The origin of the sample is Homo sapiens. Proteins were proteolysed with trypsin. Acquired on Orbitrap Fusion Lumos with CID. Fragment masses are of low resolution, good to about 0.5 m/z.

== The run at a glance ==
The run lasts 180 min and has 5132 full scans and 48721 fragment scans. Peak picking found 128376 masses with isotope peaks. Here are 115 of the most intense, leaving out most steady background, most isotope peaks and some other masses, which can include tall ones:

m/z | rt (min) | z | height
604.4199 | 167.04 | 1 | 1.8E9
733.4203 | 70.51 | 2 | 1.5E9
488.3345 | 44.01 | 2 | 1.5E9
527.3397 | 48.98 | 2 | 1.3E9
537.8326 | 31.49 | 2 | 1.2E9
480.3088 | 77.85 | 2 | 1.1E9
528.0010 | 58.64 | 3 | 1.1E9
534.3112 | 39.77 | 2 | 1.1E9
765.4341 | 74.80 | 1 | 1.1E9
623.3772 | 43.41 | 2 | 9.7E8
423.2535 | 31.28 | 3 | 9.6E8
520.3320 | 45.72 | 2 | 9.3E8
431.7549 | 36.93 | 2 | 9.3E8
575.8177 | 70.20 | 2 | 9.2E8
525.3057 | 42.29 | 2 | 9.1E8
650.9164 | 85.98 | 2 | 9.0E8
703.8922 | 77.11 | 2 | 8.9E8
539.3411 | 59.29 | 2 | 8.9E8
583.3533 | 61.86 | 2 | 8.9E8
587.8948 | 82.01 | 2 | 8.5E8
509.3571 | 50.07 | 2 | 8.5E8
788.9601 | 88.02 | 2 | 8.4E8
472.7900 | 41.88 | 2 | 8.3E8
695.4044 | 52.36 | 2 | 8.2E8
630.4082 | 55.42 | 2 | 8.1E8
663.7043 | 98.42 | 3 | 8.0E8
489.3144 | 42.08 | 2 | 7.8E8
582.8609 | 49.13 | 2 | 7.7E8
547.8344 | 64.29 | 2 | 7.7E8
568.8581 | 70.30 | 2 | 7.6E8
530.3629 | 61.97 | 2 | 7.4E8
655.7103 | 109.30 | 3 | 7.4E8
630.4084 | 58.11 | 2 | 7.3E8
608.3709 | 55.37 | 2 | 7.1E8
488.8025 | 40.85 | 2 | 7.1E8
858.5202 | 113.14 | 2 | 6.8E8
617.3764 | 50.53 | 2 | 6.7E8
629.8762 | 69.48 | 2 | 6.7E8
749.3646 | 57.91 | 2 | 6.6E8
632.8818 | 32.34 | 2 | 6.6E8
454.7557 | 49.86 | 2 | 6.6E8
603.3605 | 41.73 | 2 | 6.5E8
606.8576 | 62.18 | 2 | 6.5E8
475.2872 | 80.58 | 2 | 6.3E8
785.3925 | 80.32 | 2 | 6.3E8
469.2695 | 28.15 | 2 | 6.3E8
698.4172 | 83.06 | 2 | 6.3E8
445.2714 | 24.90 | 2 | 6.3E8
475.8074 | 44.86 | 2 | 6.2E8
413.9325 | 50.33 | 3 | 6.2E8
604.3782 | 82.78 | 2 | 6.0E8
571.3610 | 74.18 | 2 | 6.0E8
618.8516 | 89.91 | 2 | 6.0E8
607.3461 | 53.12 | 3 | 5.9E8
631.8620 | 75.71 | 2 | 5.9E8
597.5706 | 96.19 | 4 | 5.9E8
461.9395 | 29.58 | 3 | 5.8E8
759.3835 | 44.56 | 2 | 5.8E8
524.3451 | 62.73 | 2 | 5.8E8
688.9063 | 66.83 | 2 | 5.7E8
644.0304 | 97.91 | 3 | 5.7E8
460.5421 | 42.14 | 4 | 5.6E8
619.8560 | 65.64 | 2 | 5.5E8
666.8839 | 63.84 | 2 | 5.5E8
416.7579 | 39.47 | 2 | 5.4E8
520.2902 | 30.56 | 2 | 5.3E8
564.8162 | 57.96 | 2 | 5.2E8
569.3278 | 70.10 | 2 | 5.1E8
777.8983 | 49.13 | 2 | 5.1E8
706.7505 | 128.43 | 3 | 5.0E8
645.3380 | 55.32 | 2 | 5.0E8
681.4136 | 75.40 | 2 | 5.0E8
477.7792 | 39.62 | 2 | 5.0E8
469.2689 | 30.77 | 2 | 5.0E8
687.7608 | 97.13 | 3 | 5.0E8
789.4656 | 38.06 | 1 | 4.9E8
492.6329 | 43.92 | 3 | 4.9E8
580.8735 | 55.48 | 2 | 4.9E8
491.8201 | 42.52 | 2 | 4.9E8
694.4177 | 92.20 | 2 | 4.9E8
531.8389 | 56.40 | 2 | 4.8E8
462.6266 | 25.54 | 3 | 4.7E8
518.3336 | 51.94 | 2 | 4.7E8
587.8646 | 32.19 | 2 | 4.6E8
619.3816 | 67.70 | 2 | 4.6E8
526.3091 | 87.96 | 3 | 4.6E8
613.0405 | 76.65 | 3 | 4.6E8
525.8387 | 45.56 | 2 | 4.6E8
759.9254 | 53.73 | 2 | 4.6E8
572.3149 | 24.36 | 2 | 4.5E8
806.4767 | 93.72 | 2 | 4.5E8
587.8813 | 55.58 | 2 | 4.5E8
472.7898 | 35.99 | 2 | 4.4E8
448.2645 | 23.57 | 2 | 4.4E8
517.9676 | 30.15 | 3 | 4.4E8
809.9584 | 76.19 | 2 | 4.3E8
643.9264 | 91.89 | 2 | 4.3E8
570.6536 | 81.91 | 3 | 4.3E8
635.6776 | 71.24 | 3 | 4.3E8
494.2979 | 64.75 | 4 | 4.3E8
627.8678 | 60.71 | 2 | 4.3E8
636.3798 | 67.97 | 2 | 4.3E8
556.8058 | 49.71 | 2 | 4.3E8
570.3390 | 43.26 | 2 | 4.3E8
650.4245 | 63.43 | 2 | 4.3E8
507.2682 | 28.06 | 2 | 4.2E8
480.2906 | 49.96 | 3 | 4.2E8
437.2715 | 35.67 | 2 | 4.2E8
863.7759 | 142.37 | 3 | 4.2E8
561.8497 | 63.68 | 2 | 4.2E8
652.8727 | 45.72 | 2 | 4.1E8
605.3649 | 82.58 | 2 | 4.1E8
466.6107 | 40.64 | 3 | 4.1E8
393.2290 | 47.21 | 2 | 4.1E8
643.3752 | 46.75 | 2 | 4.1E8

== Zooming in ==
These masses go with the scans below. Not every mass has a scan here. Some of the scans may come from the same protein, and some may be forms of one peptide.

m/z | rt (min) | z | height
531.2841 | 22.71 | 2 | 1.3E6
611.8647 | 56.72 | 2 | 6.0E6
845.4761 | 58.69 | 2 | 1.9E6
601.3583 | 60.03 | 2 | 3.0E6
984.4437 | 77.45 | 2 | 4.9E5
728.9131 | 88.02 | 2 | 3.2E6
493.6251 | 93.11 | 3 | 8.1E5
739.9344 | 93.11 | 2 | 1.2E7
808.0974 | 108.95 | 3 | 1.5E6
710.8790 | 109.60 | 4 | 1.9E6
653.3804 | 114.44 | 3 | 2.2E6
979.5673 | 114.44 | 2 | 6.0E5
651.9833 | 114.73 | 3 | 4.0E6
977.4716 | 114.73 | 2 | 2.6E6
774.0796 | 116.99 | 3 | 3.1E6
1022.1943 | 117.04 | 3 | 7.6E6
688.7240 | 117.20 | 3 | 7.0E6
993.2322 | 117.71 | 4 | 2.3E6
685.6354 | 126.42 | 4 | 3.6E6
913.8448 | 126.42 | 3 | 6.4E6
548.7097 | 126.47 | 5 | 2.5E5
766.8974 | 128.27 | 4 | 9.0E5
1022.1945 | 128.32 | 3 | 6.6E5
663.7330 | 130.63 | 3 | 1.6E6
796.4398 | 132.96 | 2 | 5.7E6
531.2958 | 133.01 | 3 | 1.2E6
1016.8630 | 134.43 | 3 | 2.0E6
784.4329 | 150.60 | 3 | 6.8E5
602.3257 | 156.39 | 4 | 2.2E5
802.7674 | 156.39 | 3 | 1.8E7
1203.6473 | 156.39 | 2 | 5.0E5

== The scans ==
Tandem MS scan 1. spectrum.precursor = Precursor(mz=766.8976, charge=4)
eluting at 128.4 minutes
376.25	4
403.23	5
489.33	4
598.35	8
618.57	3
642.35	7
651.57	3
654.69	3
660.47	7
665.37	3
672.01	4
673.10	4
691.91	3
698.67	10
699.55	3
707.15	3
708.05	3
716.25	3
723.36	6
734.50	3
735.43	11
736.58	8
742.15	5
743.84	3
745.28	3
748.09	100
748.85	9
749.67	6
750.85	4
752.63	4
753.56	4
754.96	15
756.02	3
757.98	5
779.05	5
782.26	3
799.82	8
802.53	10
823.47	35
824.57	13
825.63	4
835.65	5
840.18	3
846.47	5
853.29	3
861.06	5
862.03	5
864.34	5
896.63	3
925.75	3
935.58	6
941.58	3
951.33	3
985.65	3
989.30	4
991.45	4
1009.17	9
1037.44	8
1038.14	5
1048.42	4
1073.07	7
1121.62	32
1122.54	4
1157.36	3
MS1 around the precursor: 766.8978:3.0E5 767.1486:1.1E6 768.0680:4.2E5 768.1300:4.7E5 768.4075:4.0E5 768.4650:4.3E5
Interpreted peaks:
m/z 723.36: y6
m/z 698.67: y10++
m/z 754.96: y11++
m/z 1009.17: y15++
m/z 1121.62: y18++
m/z 748.09: y18+++
m/z 802.53: y19+++
m/z 660.47: b4
m/z 823.47: b5
m/z 991.45: b7
m/z 824.57: b5 13C
Putative peptide: [TMT6plex]-TDITYPAGFM[Oxidation]DVISIDK[TMT6plex]TGENFR (99%)
Protein: Small ribosomal subunit protein eS4, X isoform (RPS4X, P62701)

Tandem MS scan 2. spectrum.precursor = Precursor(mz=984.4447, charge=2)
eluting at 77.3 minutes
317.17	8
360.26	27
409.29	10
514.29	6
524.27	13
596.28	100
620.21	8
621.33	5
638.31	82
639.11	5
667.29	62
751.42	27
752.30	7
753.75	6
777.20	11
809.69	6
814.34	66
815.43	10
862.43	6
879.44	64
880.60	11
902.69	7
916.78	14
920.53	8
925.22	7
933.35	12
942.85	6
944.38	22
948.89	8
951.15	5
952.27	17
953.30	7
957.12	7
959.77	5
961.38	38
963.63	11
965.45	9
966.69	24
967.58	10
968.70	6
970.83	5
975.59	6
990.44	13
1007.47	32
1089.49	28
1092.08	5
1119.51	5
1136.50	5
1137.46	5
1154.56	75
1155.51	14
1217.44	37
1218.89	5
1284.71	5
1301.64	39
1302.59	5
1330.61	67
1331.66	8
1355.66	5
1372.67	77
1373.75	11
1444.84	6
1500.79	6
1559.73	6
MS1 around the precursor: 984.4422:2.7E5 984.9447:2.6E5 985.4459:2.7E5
Interpreted peaks:
m/z 409.29: y3
m/z 524.27: y4
m/z 638.31: y5
m/z 751.42: y6
m/z 879.44: y7
m/z 1007.47: y8
m/z 1154.56: y9
m/z 1301.64: y10
m/z 1372.67: y11
m/z 1500.79: y12
m/z 317.17: b1
m/z 596.28: b3
m/z 667.29: b4
m/z 814.34: b5
m/z 961.38: b6
m/z 1089.49: b7
m/z 1217.44: b8
m/z 1330.61: b9
m/z 1444.84: b10
m/z 1559.73: b11
m/z 620.21: y5-H2O
m/z 862.43: y7-NH3
m/z 990.44: y8-NH3
m/z 1136.50: y9-H2O
m/z 1137.46: y9-NH3
m/z 1284.71: y10-NH3
m/z 1355.66: y11-NH3
m/z 944.38: b6-NH3
m/z 933.35: a6
m/z 975.59: parent-H2O++
m/z 752.30: y6 13C
m/z 815.43: b5 13C
m/z 880.60: y7 13C
m/z 1155.51: y9 13C
m/z 1331.66: b9 13C
m/z 1373.75: y11 13C
Putative peptide: [TMT6plex]-SC[Trioxidation]QAM[Oxidation]FQQINDSFR (90%)
Protein: Enhancer of mRNA-decapping protein 4 (EDC4, Q6P2E9)

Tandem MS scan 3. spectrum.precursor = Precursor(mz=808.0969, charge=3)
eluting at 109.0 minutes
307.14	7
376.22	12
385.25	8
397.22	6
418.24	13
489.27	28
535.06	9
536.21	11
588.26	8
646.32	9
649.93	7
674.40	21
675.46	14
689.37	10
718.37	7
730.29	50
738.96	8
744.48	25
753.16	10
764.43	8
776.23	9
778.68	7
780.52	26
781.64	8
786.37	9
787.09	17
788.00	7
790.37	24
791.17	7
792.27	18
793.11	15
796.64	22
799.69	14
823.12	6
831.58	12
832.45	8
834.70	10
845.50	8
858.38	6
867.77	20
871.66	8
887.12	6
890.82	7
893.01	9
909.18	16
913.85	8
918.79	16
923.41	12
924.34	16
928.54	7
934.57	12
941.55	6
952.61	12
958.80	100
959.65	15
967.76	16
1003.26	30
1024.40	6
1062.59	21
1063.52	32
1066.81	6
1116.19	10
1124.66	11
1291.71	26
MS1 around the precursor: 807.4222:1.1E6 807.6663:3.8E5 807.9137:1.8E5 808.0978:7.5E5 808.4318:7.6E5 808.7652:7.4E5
Interpreted peaks:
m/z 418.24: y4
m/z 489.27: y5
m/z 588.26: y6
m/z 689.37: y7
m/z 831.58: y9
m/z 918.79: y18++
m/z 928.54: b7
m/z 796.64: b13++
m/z 867.77: b15++
m/z 967.76: b17++
m/z 1003.26: b18++
m/z 1124.66: b21++
m/z 738.96: y15-H2O++
m/z 649.93: b11-H2O++
m/z 823.12: b14-H2O++
m/z 858.38: b15-H2O++
m/z 909.18: b16-H2O++
m/z 958.80: b17-H2O++
m/z 832.45: y9 13C
Putative peptide: [TMT6plex]-GLVSTLQSATEQM[Oxidation]AATVAGSVR (90%)
Protein: Enhancer of mRNA-decapping protein 4 (EDC4, Q6P2E9)

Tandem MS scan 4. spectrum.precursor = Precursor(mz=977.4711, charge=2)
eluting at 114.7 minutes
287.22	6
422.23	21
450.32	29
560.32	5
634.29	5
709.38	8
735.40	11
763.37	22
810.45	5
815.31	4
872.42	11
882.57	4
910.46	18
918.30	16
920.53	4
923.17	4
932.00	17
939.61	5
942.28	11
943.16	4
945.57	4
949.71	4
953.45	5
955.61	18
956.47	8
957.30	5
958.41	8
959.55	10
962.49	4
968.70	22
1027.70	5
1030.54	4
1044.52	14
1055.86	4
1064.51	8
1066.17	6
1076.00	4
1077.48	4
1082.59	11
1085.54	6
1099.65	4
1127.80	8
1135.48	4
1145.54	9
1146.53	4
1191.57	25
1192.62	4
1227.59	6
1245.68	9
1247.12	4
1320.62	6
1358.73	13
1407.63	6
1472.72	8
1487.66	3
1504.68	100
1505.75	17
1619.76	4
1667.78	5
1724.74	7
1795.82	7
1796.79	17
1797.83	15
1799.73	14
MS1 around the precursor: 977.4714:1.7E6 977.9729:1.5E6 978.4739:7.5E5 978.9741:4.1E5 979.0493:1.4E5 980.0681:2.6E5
Interpreted peaks:
m/z 709.38: y5
m/z 872.42: y6
m/z 1044.52: y8
m/z 1191.57: y9
m/z 1320.62: y10
m/z 1407.63: y11
m/z 1504.68: y12
m/z 1667.78: y13
m/z 287.22: b1
m/z 450.32: b2
m/z 634.29: b4
m/z 763.37: b5
m/z 910.46: b6
m/z 1082.59: b8
m/z 1245.68: b9
m/z 1358.73: b10
m/z 1472.72: b11
m/z 1619.76: b12
m/z 1487.66: y12-NH3
m/z 1064.51: b8-H2O
m/z 1227.59: b9-H2O
m/z 422.23: a2
m/z 735.40: a5
m/z 882.57: a6
m/z 953.45: a7
m/z 968.70: parent-H2O++
m/z 1192.62: y9 13C
m/z 1505.75: y12 13C
Putative peptide: [TMT6plex]-GYPSEFATYLNFC[Carbamidomethyl]R (99%)
Protein: Casein kinase I isoform delta (CSNK1D, P48730)

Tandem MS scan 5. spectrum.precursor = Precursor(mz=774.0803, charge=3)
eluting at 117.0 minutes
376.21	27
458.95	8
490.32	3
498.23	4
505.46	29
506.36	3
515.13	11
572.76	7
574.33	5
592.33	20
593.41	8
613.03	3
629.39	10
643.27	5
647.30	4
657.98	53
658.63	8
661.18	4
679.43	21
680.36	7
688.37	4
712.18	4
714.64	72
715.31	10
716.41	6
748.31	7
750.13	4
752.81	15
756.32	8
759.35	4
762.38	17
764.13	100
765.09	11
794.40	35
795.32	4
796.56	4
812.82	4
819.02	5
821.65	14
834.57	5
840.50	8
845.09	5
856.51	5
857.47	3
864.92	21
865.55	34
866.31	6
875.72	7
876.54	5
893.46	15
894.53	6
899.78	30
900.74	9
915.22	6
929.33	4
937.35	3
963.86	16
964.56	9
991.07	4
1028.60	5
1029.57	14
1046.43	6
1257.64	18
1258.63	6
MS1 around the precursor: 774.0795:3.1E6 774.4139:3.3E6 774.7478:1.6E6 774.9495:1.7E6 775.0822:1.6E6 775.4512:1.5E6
Interpreted peaks:
m/z 376.21: y1
m/z 505.46: y2
m/z 592.33: y3
m/z 679.43: y4
m/z 794.40: y5
m/z 893.46: y6
m/z 759.35: y12++
m/z 458.95: b7++
m/z 1029.57: b8
m/z 572.76: b9++
m/z 1257.64: b10
m/z 629.39: b10++
m/z 657.98: b11++
m/z 714.64: b12++
m/z 764.13: b13++
m/z 821.65: b14++
m/z 864.92: b15++
m/z 574.33: y3-H2O
m/z 899.78: b16-H2O++
m/z 688.37: a5
m/z 506.36: y2 13C
m/z 593.41: y3 13C
m/z 680.36: y4 13C
m/z 795.32: y5 13C
m/z 894.53: y6 13C
m/z 1258.63: b10 13C
Putative peptide: [TMT6plex]-ENGADSILDLGLVDSSEK[TMT6plex] (99%)
Protein: E3 ubiquitin-protein ligase UBR5 (UBR5, O95071)

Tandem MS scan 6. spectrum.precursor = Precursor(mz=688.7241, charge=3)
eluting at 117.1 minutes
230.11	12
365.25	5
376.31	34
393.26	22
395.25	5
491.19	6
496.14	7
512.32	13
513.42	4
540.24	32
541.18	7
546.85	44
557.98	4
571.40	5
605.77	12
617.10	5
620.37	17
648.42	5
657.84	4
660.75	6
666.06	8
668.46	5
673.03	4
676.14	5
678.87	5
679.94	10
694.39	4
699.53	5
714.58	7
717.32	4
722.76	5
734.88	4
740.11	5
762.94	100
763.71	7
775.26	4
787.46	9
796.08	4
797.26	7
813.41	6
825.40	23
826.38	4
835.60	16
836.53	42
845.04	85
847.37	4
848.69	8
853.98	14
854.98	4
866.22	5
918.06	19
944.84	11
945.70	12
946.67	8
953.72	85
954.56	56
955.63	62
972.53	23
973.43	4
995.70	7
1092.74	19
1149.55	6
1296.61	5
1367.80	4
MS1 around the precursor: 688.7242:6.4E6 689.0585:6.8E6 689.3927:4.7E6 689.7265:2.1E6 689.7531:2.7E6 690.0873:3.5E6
Interpreted peaks:
m/z 376.31: y1
m/z 491.19: y2
m/z 848.69: y3
m/z 995.70: y4
m/z 1092.74: y5
m/z 546.85: y5++
m/z 620.37: y6++
m/z 714.58: y8++
m/z 762.94: y9++
m/z 836.53: y10++
m/z 393.26: b1
m/z 540.24: b2
m/z 694.39: b4
m/z 825.40: b5
m/z 972.53: b6
m/z 787.46: b9++
m/z 845.04: b10++
m/z 365.25: a1
m/z 512.32: a2
m/z 541.18: b2 13C
m/z 826.38: b5 13C
m/z 973.43: b6 13C
Putative peptide: [TMT6plex]-YFPGMFPFK[TMT6plex]DK[TMT6plex] (99%)
Protein: Scavenger receptor class B member 1 (SCARB1, Q8WTV0)

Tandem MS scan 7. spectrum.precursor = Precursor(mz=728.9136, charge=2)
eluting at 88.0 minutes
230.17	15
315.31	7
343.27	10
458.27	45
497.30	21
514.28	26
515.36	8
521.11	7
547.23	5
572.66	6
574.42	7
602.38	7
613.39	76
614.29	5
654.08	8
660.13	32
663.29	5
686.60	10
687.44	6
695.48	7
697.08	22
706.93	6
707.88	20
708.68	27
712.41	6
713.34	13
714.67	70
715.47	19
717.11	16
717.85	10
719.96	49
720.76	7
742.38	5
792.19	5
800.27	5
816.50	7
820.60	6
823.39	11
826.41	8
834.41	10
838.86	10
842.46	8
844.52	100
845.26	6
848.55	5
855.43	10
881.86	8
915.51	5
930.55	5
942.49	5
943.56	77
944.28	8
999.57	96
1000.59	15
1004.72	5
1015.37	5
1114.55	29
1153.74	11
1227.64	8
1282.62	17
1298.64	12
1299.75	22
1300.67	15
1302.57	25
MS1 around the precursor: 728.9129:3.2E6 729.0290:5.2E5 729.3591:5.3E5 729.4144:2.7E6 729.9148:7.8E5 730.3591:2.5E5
Interpreted peaks:
m/z 514.28: y4
m/z 613.39: y5
m/z 742.38: y6
m/z 855.43: y7
m/z 942.49: y8
m/z 999.57: y9
m/z 1114.55: y10
m/z 343.27: b1
m/z 458.27: b2
m/z 515.36: b3
m/z 602.38: b4
m/z 715.47: b5
m/z 844.52: b6
m/z 943.56: b7
m/z 1153.74: b9
m/z 1282.62: b10
m/z 826.41: b6-H2O
m/z 315.31: a1
m/z 574.42: a4
m/z 816.50: a6
m/z 915.51: a7
m/z 497.30: b3-H2O or y4-NH3
m/z 719.96: parent-H2O++
m/z 614.29: y5 13C
m/z 1000.59: y9 13C
Putative peptide: [TMT6plex]-IDGSLEVPLER (99%)
Protein: Integrator complex subunit 13 (INTS13, Q9NVM9)

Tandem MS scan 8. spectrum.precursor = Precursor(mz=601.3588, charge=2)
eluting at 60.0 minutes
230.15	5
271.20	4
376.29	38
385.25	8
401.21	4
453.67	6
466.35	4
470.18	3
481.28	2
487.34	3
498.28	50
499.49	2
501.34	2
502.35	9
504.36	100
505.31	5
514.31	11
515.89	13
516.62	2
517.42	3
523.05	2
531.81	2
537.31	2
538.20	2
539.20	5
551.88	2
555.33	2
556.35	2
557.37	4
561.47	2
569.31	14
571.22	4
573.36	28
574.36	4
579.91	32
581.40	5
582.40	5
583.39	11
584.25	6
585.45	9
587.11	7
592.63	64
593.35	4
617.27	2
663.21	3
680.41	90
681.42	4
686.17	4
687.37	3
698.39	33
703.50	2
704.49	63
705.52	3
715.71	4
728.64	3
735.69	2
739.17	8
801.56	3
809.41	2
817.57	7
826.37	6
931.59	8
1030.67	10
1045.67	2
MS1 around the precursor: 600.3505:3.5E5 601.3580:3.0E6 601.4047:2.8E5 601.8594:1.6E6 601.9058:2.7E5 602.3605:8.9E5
Interpreted peaks:
m/z 376.29: y1
m/z 504.36: y2
m/z 704.49: y4
m/z 931.59: y6
m/z 466.35: y6++
m/z 1030.67: y7
m/z 515.89: y7++
m/z 271.20: b2
m/z 498.28: b4
m/z 585.45: b5
m/z 698.39: b6
m/z 826.37: b7
m/z 487.34: y2-NH3
m/z 481.28: b4-NH3
m/z 680.41: b6-H2O
m/z 809.41: b7-NH3
m/z 592.63: parent-H2O++
m/z 505.31: y2 13C
m/z 705.52: y4 13C
Putative peptide: [Acetyl]-EVRASLQK[TMT6plex] (95%)
Protein: Rab GTPase-activating protein 1-like (RABGAP1L, Q5R372)

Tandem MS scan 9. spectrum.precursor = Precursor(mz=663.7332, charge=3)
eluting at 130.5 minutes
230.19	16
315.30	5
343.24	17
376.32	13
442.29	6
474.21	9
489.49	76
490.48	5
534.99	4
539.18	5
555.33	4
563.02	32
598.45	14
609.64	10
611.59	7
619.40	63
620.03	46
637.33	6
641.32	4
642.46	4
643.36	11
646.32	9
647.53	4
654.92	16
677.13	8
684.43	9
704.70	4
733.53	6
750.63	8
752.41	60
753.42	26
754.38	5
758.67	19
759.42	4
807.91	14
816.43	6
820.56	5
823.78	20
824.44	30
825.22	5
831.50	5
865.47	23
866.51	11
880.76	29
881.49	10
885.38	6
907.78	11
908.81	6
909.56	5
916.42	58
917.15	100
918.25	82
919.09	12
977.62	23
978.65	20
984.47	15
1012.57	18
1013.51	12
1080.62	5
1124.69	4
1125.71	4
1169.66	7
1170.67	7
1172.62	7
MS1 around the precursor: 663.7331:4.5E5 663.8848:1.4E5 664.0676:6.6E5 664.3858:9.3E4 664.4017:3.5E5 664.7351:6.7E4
Interpreted peaks:
m/z 376.32: y1
m/z 733.53: y2
m/z 880.76: y3
m/z 977.62: y4
m/z 489.49: y4++
m/z 1124.69: y5
m/z 563.02: y5++
m/z 677.13: y7++
m/z 758.67: y8++
m/z 824.44: y9++
m/z 343.24: b1
m/z 474.21: b2
m/z 637.33: b3
m/z 752.41: b4
m/z 865.47: b5
m/z 1012.57: b6
m/z 555.33: b7++
m/z 807.91: b9++
m/z 315.30: a1
m/z 619.40: y6++ or b3-H2O
m/z 753.42: b4 13C
m/z 866.51: b5 13C
m/z 1013.51: b6 13C
Putative peptide: [TMT6plex]-IMYDIFPFK[TMT6plex]K[TMT6plex] (99%)
Protein: Integrator complex subunit 13 (INTS13, Q9NVM9)

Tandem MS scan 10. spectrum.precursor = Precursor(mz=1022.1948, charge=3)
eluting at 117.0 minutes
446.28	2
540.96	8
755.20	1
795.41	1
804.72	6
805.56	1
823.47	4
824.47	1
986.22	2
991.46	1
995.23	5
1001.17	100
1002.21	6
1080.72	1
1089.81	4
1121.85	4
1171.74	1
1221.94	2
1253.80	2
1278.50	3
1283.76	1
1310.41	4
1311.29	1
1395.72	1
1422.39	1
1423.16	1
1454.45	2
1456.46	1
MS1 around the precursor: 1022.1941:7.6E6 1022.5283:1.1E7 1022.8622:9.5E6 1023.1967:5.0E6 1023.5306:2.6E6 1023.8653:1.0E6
Interpreted peaks:
m/z 540.96: y7++
m/z 1395.72: y10
m/z 804.72: y12++
m/z 1121.85: y18++
m/z 1253.80: y20++
m/z 1310.41: y21++
m/z 446.28: b2
m/z 823.47: b5
m/z 824.47: b5 13C
Putative peptide: [TMT6plex]-TDITYPAGFM[Oxidation]DVISIDK[TMT6plex]TGENFR (90%)
Protein: Small ribosomal subunit protein eS4, X isoform (RPS4X, P62701)

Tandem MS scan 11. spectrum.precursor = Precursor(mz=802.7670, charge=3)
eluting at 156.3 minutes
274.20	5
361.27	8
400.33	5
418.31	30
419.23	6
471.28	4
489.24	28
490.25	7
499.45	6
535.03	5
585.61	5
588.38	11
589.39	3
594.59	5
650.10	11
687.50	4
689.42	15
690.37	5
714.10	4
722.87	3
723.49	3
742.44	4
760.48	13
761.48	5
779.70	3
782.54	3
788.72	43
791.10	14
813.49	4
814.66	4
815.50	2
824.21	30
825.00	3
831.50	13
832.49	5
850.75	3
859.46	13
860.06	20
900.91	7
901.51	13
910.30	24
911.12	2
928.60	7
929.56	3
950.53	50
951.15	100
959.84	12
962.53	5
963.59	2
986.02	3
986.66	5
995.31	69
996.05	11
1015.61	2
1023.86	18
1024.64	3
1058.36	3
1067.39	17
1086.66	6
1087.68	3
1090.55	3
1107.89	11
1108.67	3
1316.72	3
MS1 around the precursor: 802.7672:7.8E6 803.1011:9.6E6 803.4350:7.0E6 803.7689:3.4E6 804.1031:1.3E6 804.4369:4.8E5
Against scan 3, the neutral mass is about 15.99 Da lighter. Recurring here: scan 3's b7, y4, y5, y6, y7 and y9. Shifted by that mass, divided by the ion's charge: scan 3's b13++ to 788.72, b15++ to 859.46, b17++ to 959.84, b18++ to 995.31.
Interpreted peaks:
m/z 274.20: y2
m/z 361.27: y3
m/z 418.31: y4
m/z 489.24: y5
m/z 588.38: y6
m/z 689.42: y7
m/z 760.48: y8
m/z 831.50: y9
m/z 962.53: y10
m/z 1090.55: y11
m/z 400.33: b2
m/z 499.45: b3
m/z 687.50: b5
m/z 928.60: b7
m/z 1015.61: b8
m/z 1086.66: b9
m/z 1316.72: b11
m/z 788.72: b13++
m/z 824.21: b14++
m/z 859.46: b15++
m/z 910.30: b16++
m/z 959.84: b17++
m/z 995.31: b18++
m/z 1023.86: b19++
m/z 1067.39: b20++
m/z 742.44: y8-H2O
m/z 813.49: y9-H2O
m/z 782.54: b6-H2O
m/z 650.10: b11-H2O++
m/z 950.53: b17-H2O++
m/z 986.02: b18-H2O++
m/z 1107.89: b21-H2O++
m/z 419.23: y4 13C
m/z 490.25: y5 13C
m/z 589.39: y6 13C
m/z 690.37: y7 13C
m/z 761.48: y8 13C
m/z 832.49: y9 13C
m/z 929.56: b7 13C
m/z 963.59: y10 13C
m/z 1087.68: b9 13C
Putative peptide: [TMT6plex]-GLVSTLQSATEQMAATVAGSVR (99%)
Protein: Enhancer of mRNA-decapping protein 4 (EDC4, Q6P2E9)

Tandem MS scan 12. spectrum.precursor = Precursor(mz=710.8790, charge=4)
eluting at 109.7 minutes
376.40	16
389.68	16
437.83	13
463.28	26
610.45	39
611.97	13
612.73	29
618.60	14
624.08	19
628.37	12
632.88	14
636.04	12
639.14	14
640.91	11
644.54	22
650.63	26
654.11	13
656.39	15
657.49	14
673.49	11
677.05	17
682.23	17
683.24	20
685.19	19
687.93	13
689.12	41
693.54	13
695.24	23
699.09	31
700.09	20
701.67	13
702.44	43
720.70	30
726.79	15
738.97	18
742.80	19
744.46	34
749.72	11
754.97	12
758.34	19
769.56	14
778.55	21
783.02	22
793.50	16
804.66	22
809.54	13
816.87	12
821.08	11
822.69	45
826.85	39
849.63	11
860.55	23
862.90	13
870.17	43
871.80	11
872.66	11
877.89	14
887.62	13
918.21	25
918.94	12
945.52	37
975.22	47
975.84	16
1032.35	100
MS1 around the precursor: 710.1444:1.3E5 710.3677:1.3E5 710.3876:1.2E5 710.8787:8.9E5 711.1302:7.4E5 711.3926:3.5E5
Interpreted peaks: no ion series assigned
Putative peptide: no peptide assigned

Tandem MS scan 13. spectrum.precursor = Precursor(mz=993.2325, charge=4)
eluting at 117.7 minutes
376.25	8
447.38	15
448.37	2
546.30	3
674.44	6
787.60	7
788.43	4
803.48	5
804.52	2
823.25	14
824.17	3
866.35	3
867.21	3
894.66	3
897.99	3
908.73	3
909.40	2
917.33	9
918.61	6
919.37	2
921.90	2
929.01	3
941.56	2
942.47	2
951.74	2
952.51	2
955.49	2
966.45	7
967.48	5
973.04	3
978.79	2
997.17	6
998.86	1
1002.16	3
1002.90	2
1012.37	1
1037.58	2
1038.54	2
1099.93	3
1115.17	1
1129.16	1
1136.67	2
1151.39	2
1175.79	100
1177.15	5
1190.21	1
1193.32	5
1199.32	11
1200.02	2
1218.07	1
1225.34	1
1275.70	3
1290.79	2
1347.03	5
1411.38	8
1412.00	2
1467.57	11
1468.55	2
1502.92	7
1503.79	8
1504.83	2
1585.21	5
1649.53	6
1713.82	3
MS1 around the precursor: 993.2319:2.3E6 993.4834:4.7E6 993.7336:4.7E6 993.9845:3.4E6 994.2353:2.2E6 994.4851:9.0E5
Interpreted peaks:
m/z 376.25: y1
m/z 447.38: y2
m/z 546.30: y3
m/z 674.44: y4
m/z 803.48: y5
m/z 966.45: y6
m/z 1037.58: y7
m/z 1199.32: y19++
m/z 787.60: b11++
m/z 823.25: b12++
m/z 866.35: b13++
m/z 917.33: b14++
m/z 997.17: b15++
m/z 1467.57: b23++
m/z 1502.92: b24++
m/z 1503.79: y11-H2O
m/z 1713.82: b13-H2O
m/z 448.37: y2 13C
m/z 804.52: y5 13C
m/z 967.48: y6 13C
m/z 1504.83: y11-H2O 13C
Putative peptide: [TMT6plex]-YLSNAYAREEFASTC[Carbamidomethyl]PDDEEIELAYEQVAK[TMT6plex] (99%)
Protein: Chloride intracellular channel protein 1 (CLIC1, O00299)

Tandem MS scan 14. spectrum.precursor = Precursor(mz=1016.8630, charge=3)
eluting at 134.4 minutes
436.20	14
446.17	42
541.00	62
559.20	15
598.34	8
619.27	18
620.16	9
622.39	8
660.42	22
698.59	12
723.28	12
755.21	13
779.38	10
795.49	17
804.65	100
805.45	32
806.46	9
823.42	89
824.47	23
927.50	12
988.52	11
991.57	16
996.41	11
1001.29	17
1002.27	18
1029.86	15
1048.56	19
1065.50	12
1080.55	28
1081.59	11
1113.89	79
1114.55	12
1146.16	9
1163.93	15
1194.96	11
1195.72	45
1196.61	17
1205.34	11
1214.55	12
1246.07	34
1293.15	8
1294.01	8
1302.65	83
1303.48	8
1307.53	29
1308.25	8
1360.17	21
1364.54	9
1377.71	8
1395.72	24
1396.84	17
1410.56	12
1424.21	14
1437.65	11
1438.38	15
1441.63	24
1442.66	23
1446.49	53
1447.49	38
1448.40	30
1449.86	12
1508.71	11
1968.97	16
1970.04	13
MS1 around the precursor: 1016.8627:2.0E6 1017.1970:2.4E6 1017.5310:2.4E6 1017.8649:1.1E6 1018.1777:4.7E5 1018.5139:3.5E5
Relative to scan 1, the neutral mass is about 15.99 Da lighter. Recurring here: that scan's b4, b5, b7, y6, y10++ and y11++. Shifted by that mass, divided by the ion's charge: scan 1's y15++ to 1001.29, y18++ to 1113.89.
Interpreted peaks:
m/z 436.20: y3
m/z 622.39: y5
m/z 723.28: y6
m/z 1080.55: y7
m/z 541.00: y7++
m/z 1395.72: y10
m/z 698.59: y10++
m/z 1508.71: y11
m/z 755.21: y11++
m/z 804.65: y12++
m/z 1001.29: y15++
m/z 1029.86: y16++
m/z 1065.50: y17++
m/z 1113.89: y18++
m/z 1194.96: y19++
m/z 1246.07: y20++
m/z 1302.65: y21++
m/z 1360.17: y22++
m/z 446.17: b2
m/z 559.20: b3
m/z 660.42: b4
m/z 823.42: b5
m/z 991.57: b7
m/z 1048.56: b8
m/z 1441.63: b11
m/z 1968.97: b16
m/z 1163.93: b17++
m/z 1214.55: b18++
m/z 1307.53: b20++
m/z 1364.54: b21++
m/z 1437.65: b22++
m/z 1377.71: y10-H2O
m/z 1293.15: y21-H2O++
m/z 1205.34: b18-H2O++
m/z 795.49: y12-H2O++ or a5
m/z 927.50: y14++ or b15++
m/z 824.47: b5 13C
m/z 1081.59: y7 13C
m/z 1396.84: y10 13C
m/z 1442.66: b11 13C
m/z 1970.04: b16 13C
Putative peptide: [TMT6plex]-TDITYPAGFMDVISIDK[TMT6plex]TGENFR (99%)
Protein: Small ribosomal subunit protein eS4, X isoform (RPS4X, P62701)

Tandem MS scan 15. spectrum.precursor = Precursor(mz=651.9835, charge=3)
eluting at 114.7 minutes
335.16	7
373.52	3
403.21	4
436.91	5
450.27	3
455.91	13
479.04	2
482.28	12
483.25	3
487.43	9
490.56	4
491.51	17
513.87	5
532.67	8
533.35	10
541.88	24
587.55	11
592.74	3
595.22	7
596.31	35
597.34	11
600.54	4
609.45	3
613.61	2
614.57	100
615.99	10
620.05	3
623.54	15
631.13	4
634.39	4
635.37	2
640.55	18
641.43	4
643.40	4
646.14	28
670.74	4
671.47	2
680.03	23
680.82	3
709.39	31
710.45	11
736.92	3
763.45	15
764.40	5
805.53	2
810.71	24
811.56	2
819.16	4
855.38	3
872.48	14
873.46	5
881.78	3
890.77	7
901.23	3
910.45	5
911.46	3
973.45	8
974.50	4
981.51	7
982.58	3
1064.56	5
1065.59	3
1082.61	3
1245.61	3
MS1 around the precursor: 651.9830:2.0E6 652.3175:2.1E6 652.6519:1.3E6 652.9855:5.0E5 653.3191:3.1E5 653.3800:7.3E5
The same neutral mass as scan 4, at another charge and at about the same time. The peaks in common include that scan's b2, b4, b5, b6, b8, b9, y5 and y6.
Interpreted peaks:
m/z 335.16: y2
m/z 482.28: y3
m/z 596.31: y4
m/z 709.39: y5
m/z 872.48: y6
m/z 973.45: y7
m/z 487.43: y7++
m/z 450.27: b2
m/z 634.39: b4
m/z 763.45: b5
m/z 910.45: b6
m/z 455.91: b6++
m/z 981.51: b7
m/z 491.51: b7++
m/z 1082.61: b8
m/z 541.88: b8++
m/z 1245.61: b9
m/z 623.54: b9++
m/z 680.03: b10++
m/z 736.92: b11++
m/z 810.71: b12++
m/z 587.55: y9-H2O++
m/z 1064.56: b8-H2O
m/z 614.57: b9-H2O++
m/z 646.14: parent-H2O+++
m/z 483.25: y3 13C
m/z 597.34: y4 13C
m/z 710.45: y5 13C
m/z 764.40: b5 13C
m/z 873.46: y6 13C
m/z 911.46: b6 13C
m/z 974.50: y7 13C
m/z 982.58: b7 13C
m/z 1065.59: b8-H2O 13C
Putative peptide: [TMT6plex]-GYPSEFATYLNFC[Carbamidomethyl]R (99%)
Protein: Casein kinase I isoform delta (CSNK1D, P48730)

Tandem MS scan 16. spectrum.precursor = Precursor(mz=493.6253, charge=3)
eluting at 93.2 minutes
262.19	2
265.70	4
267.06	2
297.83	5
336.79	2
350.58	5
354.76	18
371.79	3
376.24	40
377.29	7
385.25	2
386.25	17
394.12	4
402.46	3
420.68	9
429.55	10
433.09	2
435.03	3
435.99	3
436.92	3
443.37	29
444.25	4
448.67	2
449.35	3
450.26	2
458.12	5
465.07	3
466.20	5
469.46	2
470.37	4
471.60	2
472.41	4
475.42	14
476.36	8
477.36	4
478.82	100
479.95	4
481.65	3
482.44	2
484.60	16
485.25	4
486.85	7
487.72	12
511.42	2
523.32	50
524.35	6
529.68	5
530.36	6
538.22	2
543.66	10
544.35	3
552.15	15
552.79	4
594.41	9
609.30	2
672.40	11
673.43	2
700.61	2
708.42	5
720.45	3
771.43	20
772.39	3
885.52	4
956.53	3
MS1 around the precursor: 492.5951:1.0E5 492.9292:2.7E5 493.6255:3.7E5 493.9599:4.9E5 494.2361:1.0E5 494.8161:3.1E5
Interpreted peaks:
m/z 376.24: y1
m/z 523.32: y2
m/z 594.41: y3
m/z 708.42: y4
m/z 354.76: y4++
m/z 472.41: b2
m/z 672.40: b4
m/z 771.43: b5
m/z 386.25: b5++
m/z 885.52: b6
m/z 443.37: b6++
m/z 956.53: b7
m/z 478.82: b7++
m/z 552.15: b8++
m/z 487.72: parent-H2O+++
m/z 524.35: y2 13C
m/z 673.43: b4 13C
m/z 772.39: b5 13C
Putative peptide: [TMT6plex]-IEEAVNAFK[TMT6plex] (99%)
Protein: Aspartyl/asparaginyl beta-hydroxylase (ASPH, Q12797)

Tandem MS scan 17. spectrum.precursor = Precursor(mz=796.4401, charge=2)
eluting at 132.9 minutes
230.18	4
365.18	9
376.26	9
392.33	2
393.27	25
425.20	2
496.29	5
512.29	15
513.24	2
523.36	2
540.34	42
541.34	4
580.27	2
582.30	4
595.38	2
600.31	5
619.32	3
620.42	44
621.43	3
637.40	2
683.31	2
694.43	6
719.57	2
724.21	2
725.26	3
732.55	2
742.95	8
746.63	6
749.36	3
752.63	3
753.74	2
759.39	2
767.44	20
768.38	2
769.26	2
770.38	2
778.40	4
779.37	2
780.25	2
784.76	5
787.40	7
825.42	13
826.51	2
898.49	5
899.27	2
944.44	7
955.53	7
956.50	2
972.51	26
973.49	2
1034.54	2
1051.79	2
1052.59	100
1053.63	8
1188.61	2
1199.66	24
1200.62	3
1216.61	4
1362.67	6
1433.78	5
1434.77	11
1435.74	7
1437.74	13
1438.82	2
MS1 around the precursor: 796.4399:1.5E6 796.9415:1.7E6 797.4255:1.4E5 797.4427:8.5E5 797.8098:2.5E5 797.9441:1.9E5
Against scan 6, this peptide measures about 472.28 Da lighter. Shared peaks include that scan's b1, b2, b4, b5, b6 and y1. Moved by the same mass, divided by the ion's charge: that scan's y4 to 523.36 (y2 here), y5 to 620.42 (y3 here), y10++ to 600.31 (y8++ here).
Interpreted peaks:
m/z 376.26: y1
m/z 523.36: y2
m/z 620.42: y3
m/z 767.44: y4
m/z 898.49: y5
m/z 955.53: y6
m/z 1052.59: y7
m/z 1199.66: y8
m/z 600.31: y8++
m/z 393.27: b1
m/z 540.34: b2
m/z 637.40: b3
m/z 694.43: b4
m/z 825.42: b5
m/z 972.51: b6
m/z 1216.61: b8
m/z 619.32: b3-H2O
m/z 365.18: a1
m/z 512.29: a2
m/z 944.44: a6
m/z 787.40: parent-H2O++
m/z 541.34: b2 13C
m/z 621.43: y3 13C
m/z 768.38: y4 13C
m/z 826.51: b5 13C
m/z 956.50: y6 13C
m/z 973.49: b6 13C
m/z 1053.63: y7 13C
m/z 1200.62: y8 13C
Putative peptide: [TMT6plex]-YFPGMFPFK[TMT6plex] (99%)
Protein: Scavenger receptor class B member 1 (SCARB1, Q8WTV0)

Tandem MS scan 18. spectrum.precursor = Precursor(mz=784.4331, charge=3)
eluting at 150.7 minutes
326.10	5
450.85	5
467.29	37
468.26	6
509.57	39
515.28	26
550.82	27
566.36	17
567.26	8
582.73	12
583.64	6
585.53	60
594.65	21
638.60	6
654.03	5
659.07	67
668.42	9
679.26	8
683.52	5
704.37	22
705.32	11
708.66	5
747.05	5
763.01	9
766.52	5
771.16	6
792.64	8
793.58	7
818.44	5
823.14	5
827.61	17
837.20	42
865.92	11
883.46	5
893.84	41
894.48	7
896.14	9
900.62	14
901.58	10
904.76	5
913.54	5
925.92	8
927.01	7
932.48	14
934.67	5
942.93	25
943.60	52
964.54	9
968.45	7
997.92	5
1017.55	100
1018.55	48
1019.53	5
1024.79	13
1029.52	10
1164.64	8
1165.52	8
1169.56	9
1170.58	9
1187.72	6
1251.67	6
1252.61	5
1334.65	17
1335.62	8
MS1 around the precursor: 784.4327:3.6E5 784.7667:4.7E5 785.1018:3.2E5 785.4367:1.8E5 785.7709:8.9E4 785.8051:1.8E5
Interpreted peaks:
m/z 467.29: y3
m/z 566.36: y4
m/z 679.26: y5
m/z 1017.55: y8
m/z 509.57: y8++
m/z 1164.64: y9
m/z 582.73: y9++
m/z 1251.67: y10
m/z 704.37: b4
m/z 900.62: b6
m/z 1029.52: b7
m/z 515.28: b7++
m/z 550.82: b8++
m/z 1187.72: b9
m/z 594.65: b9++
m/z 1334.65: b10
m/z 837.20: b13++
m/z 893.84: b14++
m/z 942.93: b15++
m/z 1024.79: b16++
m/z 1169.56: b9-H2O
m/z 585.53: b9-H2O++
m/z 659.07: b10-H2O++
m/z 468.26: y3 13C
m/z 567.26: y4 13C
m/z 705.32: b4 13C
m/z 901.58: b6 13C
m/z 1018.55: y8 13C
m/z 1252.61: y10 13C
m/z 1335.62: b10 13C
Putative peptide: [TMT6plex]-FVVEPVEASFPQLLVYER (99%)
Protein: Methyltransferase-like protein 22 (METTL22, Q9BUU2)

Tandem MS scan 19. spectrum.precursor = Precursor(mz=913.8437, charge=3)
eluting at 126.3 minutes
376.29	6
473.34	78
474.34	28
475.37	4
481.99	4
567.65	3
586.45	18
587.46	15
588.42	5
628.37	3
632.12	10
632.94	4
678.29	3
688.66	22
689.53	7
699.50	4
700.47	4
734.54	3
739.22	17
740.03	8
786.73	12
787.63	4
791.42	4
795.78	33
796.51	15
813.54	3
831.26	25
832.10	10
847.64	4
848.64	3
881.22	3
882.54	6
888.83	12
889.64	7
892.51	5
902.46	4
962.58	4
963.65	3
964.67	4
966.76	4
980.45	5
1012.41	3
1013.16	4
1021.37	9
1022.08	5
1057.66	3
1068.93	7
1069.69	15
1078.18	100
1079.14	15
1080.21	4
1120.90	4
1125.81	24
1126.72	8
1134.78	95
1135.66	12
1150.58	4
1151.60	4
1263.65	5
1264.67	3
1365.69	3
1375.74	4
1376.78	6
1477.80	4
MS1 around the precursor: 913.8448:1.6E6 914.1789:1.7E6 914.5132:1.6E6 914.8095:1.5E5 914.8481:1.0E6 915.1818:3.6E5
Interpreted peaks:
m/z 376.29: y1
m/z 473.34: y2
m/z 586.45: y3
m/z 699.50: y4
m/z 813.54: y5
m/z 964.67: y6
m/z 1150.58: y8
m/z 1263.65: y9
m/z 1477.80: y11
m/z 734.54: b2
m/z 847.64: b3
m/z 962.58: b4
m/z 481.99: b4++
m/z 1375.74: b8
m/z 688.66: b8++
m/z 739.22: b9++
m/z 795.78: b10++
m/z 831.26: b11++
m/z 888.83: b12++
m/z 1021.37: b14++
m/z 796.51: y5-NH3
m/z 786.73: b10-H2O++
m/z 632.12: b7++ or y9++
m/z 474.34: y2 13C
m/z 1264.67: y9 13C
Putative peptide: [TMT6plex]-K[TMT6plex]FLDGNELTLADC[Trioxidation]NLLPK[TMT6plex] (90%)
Protein: Chloride intracellular channel protein 1 (CLIC1, O00299)

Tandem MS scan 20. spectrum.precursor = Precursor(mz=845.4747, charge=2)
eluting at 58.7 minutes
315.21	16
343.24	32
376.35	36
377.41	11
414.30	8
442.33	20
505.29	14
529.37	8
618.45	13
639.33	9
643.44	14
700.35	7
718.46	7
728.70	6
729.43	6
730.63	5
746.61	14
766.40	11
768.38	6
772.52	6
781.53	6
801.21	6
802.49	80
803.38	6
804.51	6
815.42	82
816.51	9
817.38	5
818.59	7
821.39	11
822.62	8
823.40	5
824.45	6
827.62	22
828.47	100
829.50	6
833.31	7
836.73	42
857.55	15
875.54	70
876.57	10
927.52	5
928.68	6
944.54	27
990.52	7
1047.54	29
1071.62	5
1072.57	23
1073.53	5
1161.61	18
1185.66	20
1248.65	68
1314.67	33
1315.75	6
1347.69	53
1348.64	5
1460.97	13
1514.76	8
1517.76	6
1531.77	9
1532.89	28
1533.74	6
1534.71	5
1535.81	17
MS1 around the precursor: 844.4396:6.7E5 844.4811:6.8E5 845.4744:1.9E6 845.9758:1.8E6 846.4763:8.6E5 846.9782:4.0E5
Interpreted peaks:
m/z 376.35: y1
m/z 505.29: y2
m/z 618.45: y3
m/z 746.61: y4
m/z 875.54: y5
m/z 990.52: y6
m/z 1047.54: y7
m/z 1161.61: y8
m/z 1248.65: y9
m/z 1347.69: y10
m/z 343.24: b1
m/z 442.33: b2
m/z 529.37: b3
m/z 643.44: b4
m/z 700.35: b5
m/z 815.42: b6
m/z 944.54: b7
m/z 1072.57: b8
m/z 1185.66: b9
m/z 1314.67: b10
m/z 729.43: y4-NH3
m/z 857.55: y5-H2O
m/z 927.52: b7-NH3
m/z 315.21: a1
m/z 414.30: a2
m/z 836.73: parent-H2O++
m/z 377.41: y1 13C
m/z 816.51: b6 13C
m/z 876.57: y5 13C
m/z 1073.53: b8 13C
m/z 1315.75: b10 13C
m/z 1348.64: y10 13C
Putative peptide: [TMT6plex]-IVSNGDEQLEK[TMT6plex] (99%)
Protein: Rab GTPase-activating protein 1-like (RABGAP1L, Q5R372)

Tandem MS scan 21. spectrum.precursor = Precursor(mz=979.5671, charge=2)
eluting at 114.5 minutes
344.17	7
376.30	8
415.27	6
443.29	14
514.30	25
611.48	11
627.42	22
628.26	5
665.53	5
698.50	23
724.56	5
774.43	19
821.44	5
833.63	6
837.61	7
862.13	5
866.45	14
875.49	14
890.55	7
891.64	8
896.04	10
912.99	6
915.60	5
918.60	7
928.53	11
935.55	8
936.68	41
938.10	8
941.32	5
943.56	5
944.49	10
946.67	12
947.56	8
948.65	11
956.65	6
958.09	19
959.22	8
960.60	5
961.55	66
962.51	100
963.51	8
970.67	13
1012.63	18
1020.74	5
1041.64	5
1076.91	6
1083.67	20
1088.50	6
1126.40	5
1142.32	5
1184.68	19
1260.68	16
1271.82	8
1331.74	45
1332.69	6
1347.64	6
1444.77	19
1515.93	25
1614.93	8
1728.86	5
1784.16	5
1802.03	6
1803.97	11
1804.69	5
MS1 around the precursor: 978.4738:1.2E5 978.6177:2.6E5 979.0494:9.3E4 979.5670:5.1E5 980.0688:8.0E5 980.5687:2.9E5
Interpreted peaks:
m/z 611.48: y5
m/z 698.50: y6
m/z 1012.63: y9
m/z 1083.67: y10
m/z 1184.68: y11
m/z 1331.74: y12
m/z 1515.93: y14
m/z 1614.93: y15
m/z 344.17: b1
m/z 443.29: b2
m/z 627.42: b4
m/z 774.43: b5
m/z 875.49: b6
m/z 946.67: b7
m/z 1260.68: b10
m/z 1347.64: b11
m/z 1784.16: b15
m/z 928.53: b7-H2O
m/z 415.27: a2
m/z 918.60: a7
m/z 514.30: b3 or y4
m/z 1444.77: b12 or y13
m/z 970.67: parent-H2O++
m/z 628.26: b4 13C
m/z 947.56: b7 13C
m/z 1332.69: y12 13C
Putative peptide: [TMT6plex]-NVAIFTAGQESPIILR (99%)
Protein: E3 ubiquitin-protein ligase UBR5 (UBR5, O95071)

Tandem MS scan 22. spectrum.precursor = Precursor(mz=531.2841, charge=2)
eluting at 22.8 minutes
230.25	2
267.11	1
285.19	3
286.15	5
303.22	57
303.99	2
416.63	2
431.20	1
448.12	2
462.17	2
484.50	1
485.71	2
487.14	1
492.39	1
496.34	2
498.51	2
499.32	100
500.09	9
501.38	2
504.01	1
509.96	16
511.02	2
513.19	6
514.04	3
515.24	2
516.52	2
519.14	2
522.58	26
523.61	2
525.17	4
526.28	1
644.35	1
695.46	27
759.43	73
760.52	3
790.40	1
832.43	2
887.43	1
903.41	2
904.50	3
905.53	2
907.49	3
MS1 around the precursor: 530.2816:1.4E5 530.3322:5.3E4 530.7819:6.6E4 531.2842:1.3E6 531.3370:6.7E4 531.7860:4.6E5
Interpreted peaks:
m/z 303.22: y2
m/z 759.43: b5
m/z 285.19: y2-H2O
m/z 286.15: y2-NH3
m/z 522.58: parent-H2O++
m/z 760.52: b5 13C
Putative peptide: [TMT6plex]-GPM[Oxidation]IDQR (60%); [TMT6plex]-GPM[Oxidation]LDQR (30%)
Protein: Cleavage stimulation factor subunit 2 tau variant (CSTF2T, Q9H0L4) (or a close relative)

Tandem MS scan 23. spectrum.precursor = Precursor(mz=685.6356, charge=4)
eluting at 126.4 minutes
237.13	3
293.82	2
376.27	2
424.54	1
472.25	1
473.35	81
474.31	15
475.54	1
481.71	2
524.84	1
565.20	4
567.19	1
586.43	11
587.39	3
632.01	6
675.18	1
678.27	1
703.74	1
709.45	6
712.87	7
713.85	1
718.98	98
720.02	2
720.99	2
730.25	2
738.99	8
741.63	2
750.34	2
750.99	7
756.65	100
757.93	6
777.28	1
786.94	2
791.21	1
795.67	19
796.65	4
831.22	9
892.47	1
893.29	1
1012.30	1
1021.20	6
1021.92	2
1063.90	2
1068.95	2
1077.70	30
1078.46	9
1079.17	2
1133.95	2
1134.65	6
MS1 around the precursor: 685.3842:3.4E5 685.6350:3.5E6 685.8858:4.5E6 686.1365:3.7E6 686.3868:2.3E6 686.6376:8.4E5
The same neutral mass as scan 19, in a different charge state and at about the same time. The peaks in common include that scan's b9++, b11++, b14++, y2 and y3.
Interpreted peaks:
m/z 473.35: y2
m/z 237.13: y2++
m/z 586.43: y3
m/z 293.82: y3++
m/z 632.01: b7++
m/z 738.99: b9++
m/z 831.22: b11++
m/z 1021.20: b14++
m/z 474.31: y2 13C
Putative peptide: [TMT6plex]-K[TMT6plex]FLDGNELTLADC[Trioxidation]NLLPK[TMT6plex] (85%); none of these (15%)
Protein: Chloride intracellular channel protein 1 (CLIC1, O00299)

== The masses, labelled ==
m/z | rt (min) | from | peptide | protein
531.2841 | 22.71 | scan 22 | [TMT6plex]-GPM[Oxidation]IDQR (I or L uncertain) | CSTF2T (or a close relative)
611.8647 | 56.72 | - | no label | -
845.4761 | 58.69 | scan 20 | [TMT6plex]-IVSNGDEQLEK[TMT6plex] | RABGAP1L
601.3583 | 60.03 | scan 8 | [Acetyl]-EVRASLQK[TMT6plex] | RABGAP1L
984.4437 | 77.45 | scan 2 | [TMT6plex]-SC[Trioxidation]QAM[Oxidation]FQQINDSFR | EDC4
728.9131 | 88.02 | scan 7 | [TMT6plex]-IDGSLEVPLER | INTS13
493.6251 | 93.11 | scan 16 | [TMT6plex]-IEEAVNAFK[TMT6plex] | ASPH
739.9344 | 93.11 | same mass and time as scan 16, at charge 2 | [TMT6plex]-IEEAVNAFK[TMT6plex] | ASPH
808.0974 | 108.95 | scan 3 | [TMT6plex]-GLVSTLQSATEQM[Oxidation]AATVAGSVR | EDC4
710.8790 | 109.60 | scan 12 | no label | -
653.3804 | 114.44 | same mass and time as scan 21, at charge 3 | [TMT6plex]-NVAIFTAGQESPIILR | UBR5
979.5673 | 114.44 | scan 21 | [TMT6plex]-NVAIFTAGQESPIILR | UBR5
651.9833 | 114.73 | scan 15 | [TMT6plex]-GYPSEFATYLNFC[Carbamidomethyl]R | CSNK1D
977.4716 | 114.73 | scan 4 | [TMT6plex]-GYPSEFATYLNFC[Carbamidomethyl]R | CSNK1D
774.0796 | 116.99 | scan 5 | [TMT6plex]-ENGADSILDLGLVDSSEK[TMT6plex] | UBR5
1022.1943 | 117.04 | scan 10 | [TMT6plex]-TDITYPAGFM[Oxidation]DVISIDK[TMT6plex]TGENFR | RPS4X
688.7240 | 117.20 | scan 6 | [TMT6plex]-YFPGMFPFK[TMT6plex]DK[TMT6plex] | SCARB1
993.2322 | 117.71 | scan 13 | [TMT6plex]-YLSNAYAREEFASTC[Carbamidomethyl]PDDEEIELAYEQVAK[TMT6plex] | CLIC1
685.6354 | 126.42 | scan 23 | [TMT6plex]-K[TMT6plex]FLDGNELTLADC[Trioxidation]NLLPK[TMT6plex] | CLIC1
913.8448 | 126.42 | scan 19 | [TMT6plex]-K[TMT6plex]FLDGNELTLADC[Trioxidation]NLLPK[TMT6plex] | CLIC1
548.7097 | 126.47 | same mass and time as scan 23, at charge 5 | [TMT6plex]-K[TMT6plex]FLDGNELTLADC[Trioxidation]NLLPK[TMT6plex] | CLIC1
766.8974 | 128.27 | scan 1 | [TMT6plex]-TDITYPAGFM[Oxidation]DVISIDK[TMT6plex]TGENFR | RPS4X
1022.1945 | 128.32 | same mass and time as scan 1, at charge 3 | [TMT6plex]-TDITYPAGFM[Oxidation]DVISIDK[TMT6plex]TGENFR | RPS4X
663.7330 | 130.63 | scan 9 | [TMT6plex]-IMYDIFPFK[TMT6plex]K[TMT6plex] | INTS13
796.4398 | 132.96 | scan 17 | [TMT6plex]-YFPGMFPFK[TMT6plex] | SCARB1
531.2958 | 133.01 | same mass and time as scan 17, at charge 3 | [TMT6plex]-YFPGMFPFK[TMT6plex] | SCARB1
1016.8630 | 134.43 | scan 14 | [TMT6plex]-TDITYPAGFMDVISIDK[TMT6plex]TGENFR | RPS4X
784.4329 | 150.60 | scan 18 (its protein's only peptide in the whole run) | [TMT6plex]-FVVEPVEASFPQLLVYER | METTL22 (rests on one peptide)
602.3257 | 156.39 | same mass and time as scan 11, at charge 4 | [TMT6plex]-GLVSTLQSATEQMAATVAGSVR | EDC4
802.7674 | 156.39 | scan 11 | [TMT6plex]-GLVSTLQSATEQMAATVAGSVR | EDC4
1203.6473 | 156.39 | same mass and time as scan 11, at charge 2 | [TMT6plex]-GLVSTLQSATEQMAATVAGSVR | EDC4

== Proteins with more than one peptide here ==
- Scans 2, 3 and 11: 2 peptides of Enhancer of mRNA-decapping protein 4 (EDC4, Q6P2E9). These scans cover residues 1129-1142 and 1176-1197 of its 1401 residues.
- Scans 5 and 21: 2 peptides of E3 ubiquitin-protein ligase UBR5 (UBR5, O95071). These scans cover residues 798-813 and 2455-2472 of its 2799 residues.
- Scans 6 and 17: 2 peptides of Scavenger receptor class B member 1 (SCARB1, Q8WTV0). These scans cover residues 194-204 of its 552 residues.
- Scans 7 and 9: 2 peptides of Integrator complex subunit 13 (INTS13, Q9NVM9). These scans cover residues 65-74 and 437-447 of its 706 residues.
- Scans 8 and 20: 2 peptides of Rab GTPase-activating protein 1-like (RABGAP1L, Q5R372). These scans cover residues 2-9 and 47-57 of its 815 residues.
- Scans 13, 19 and 23: 2 peptides of Chloride intracellular channel protein 1 (CLIC1, O00299). These scans cover residues 166-183 and 209-238 of its 241 residues.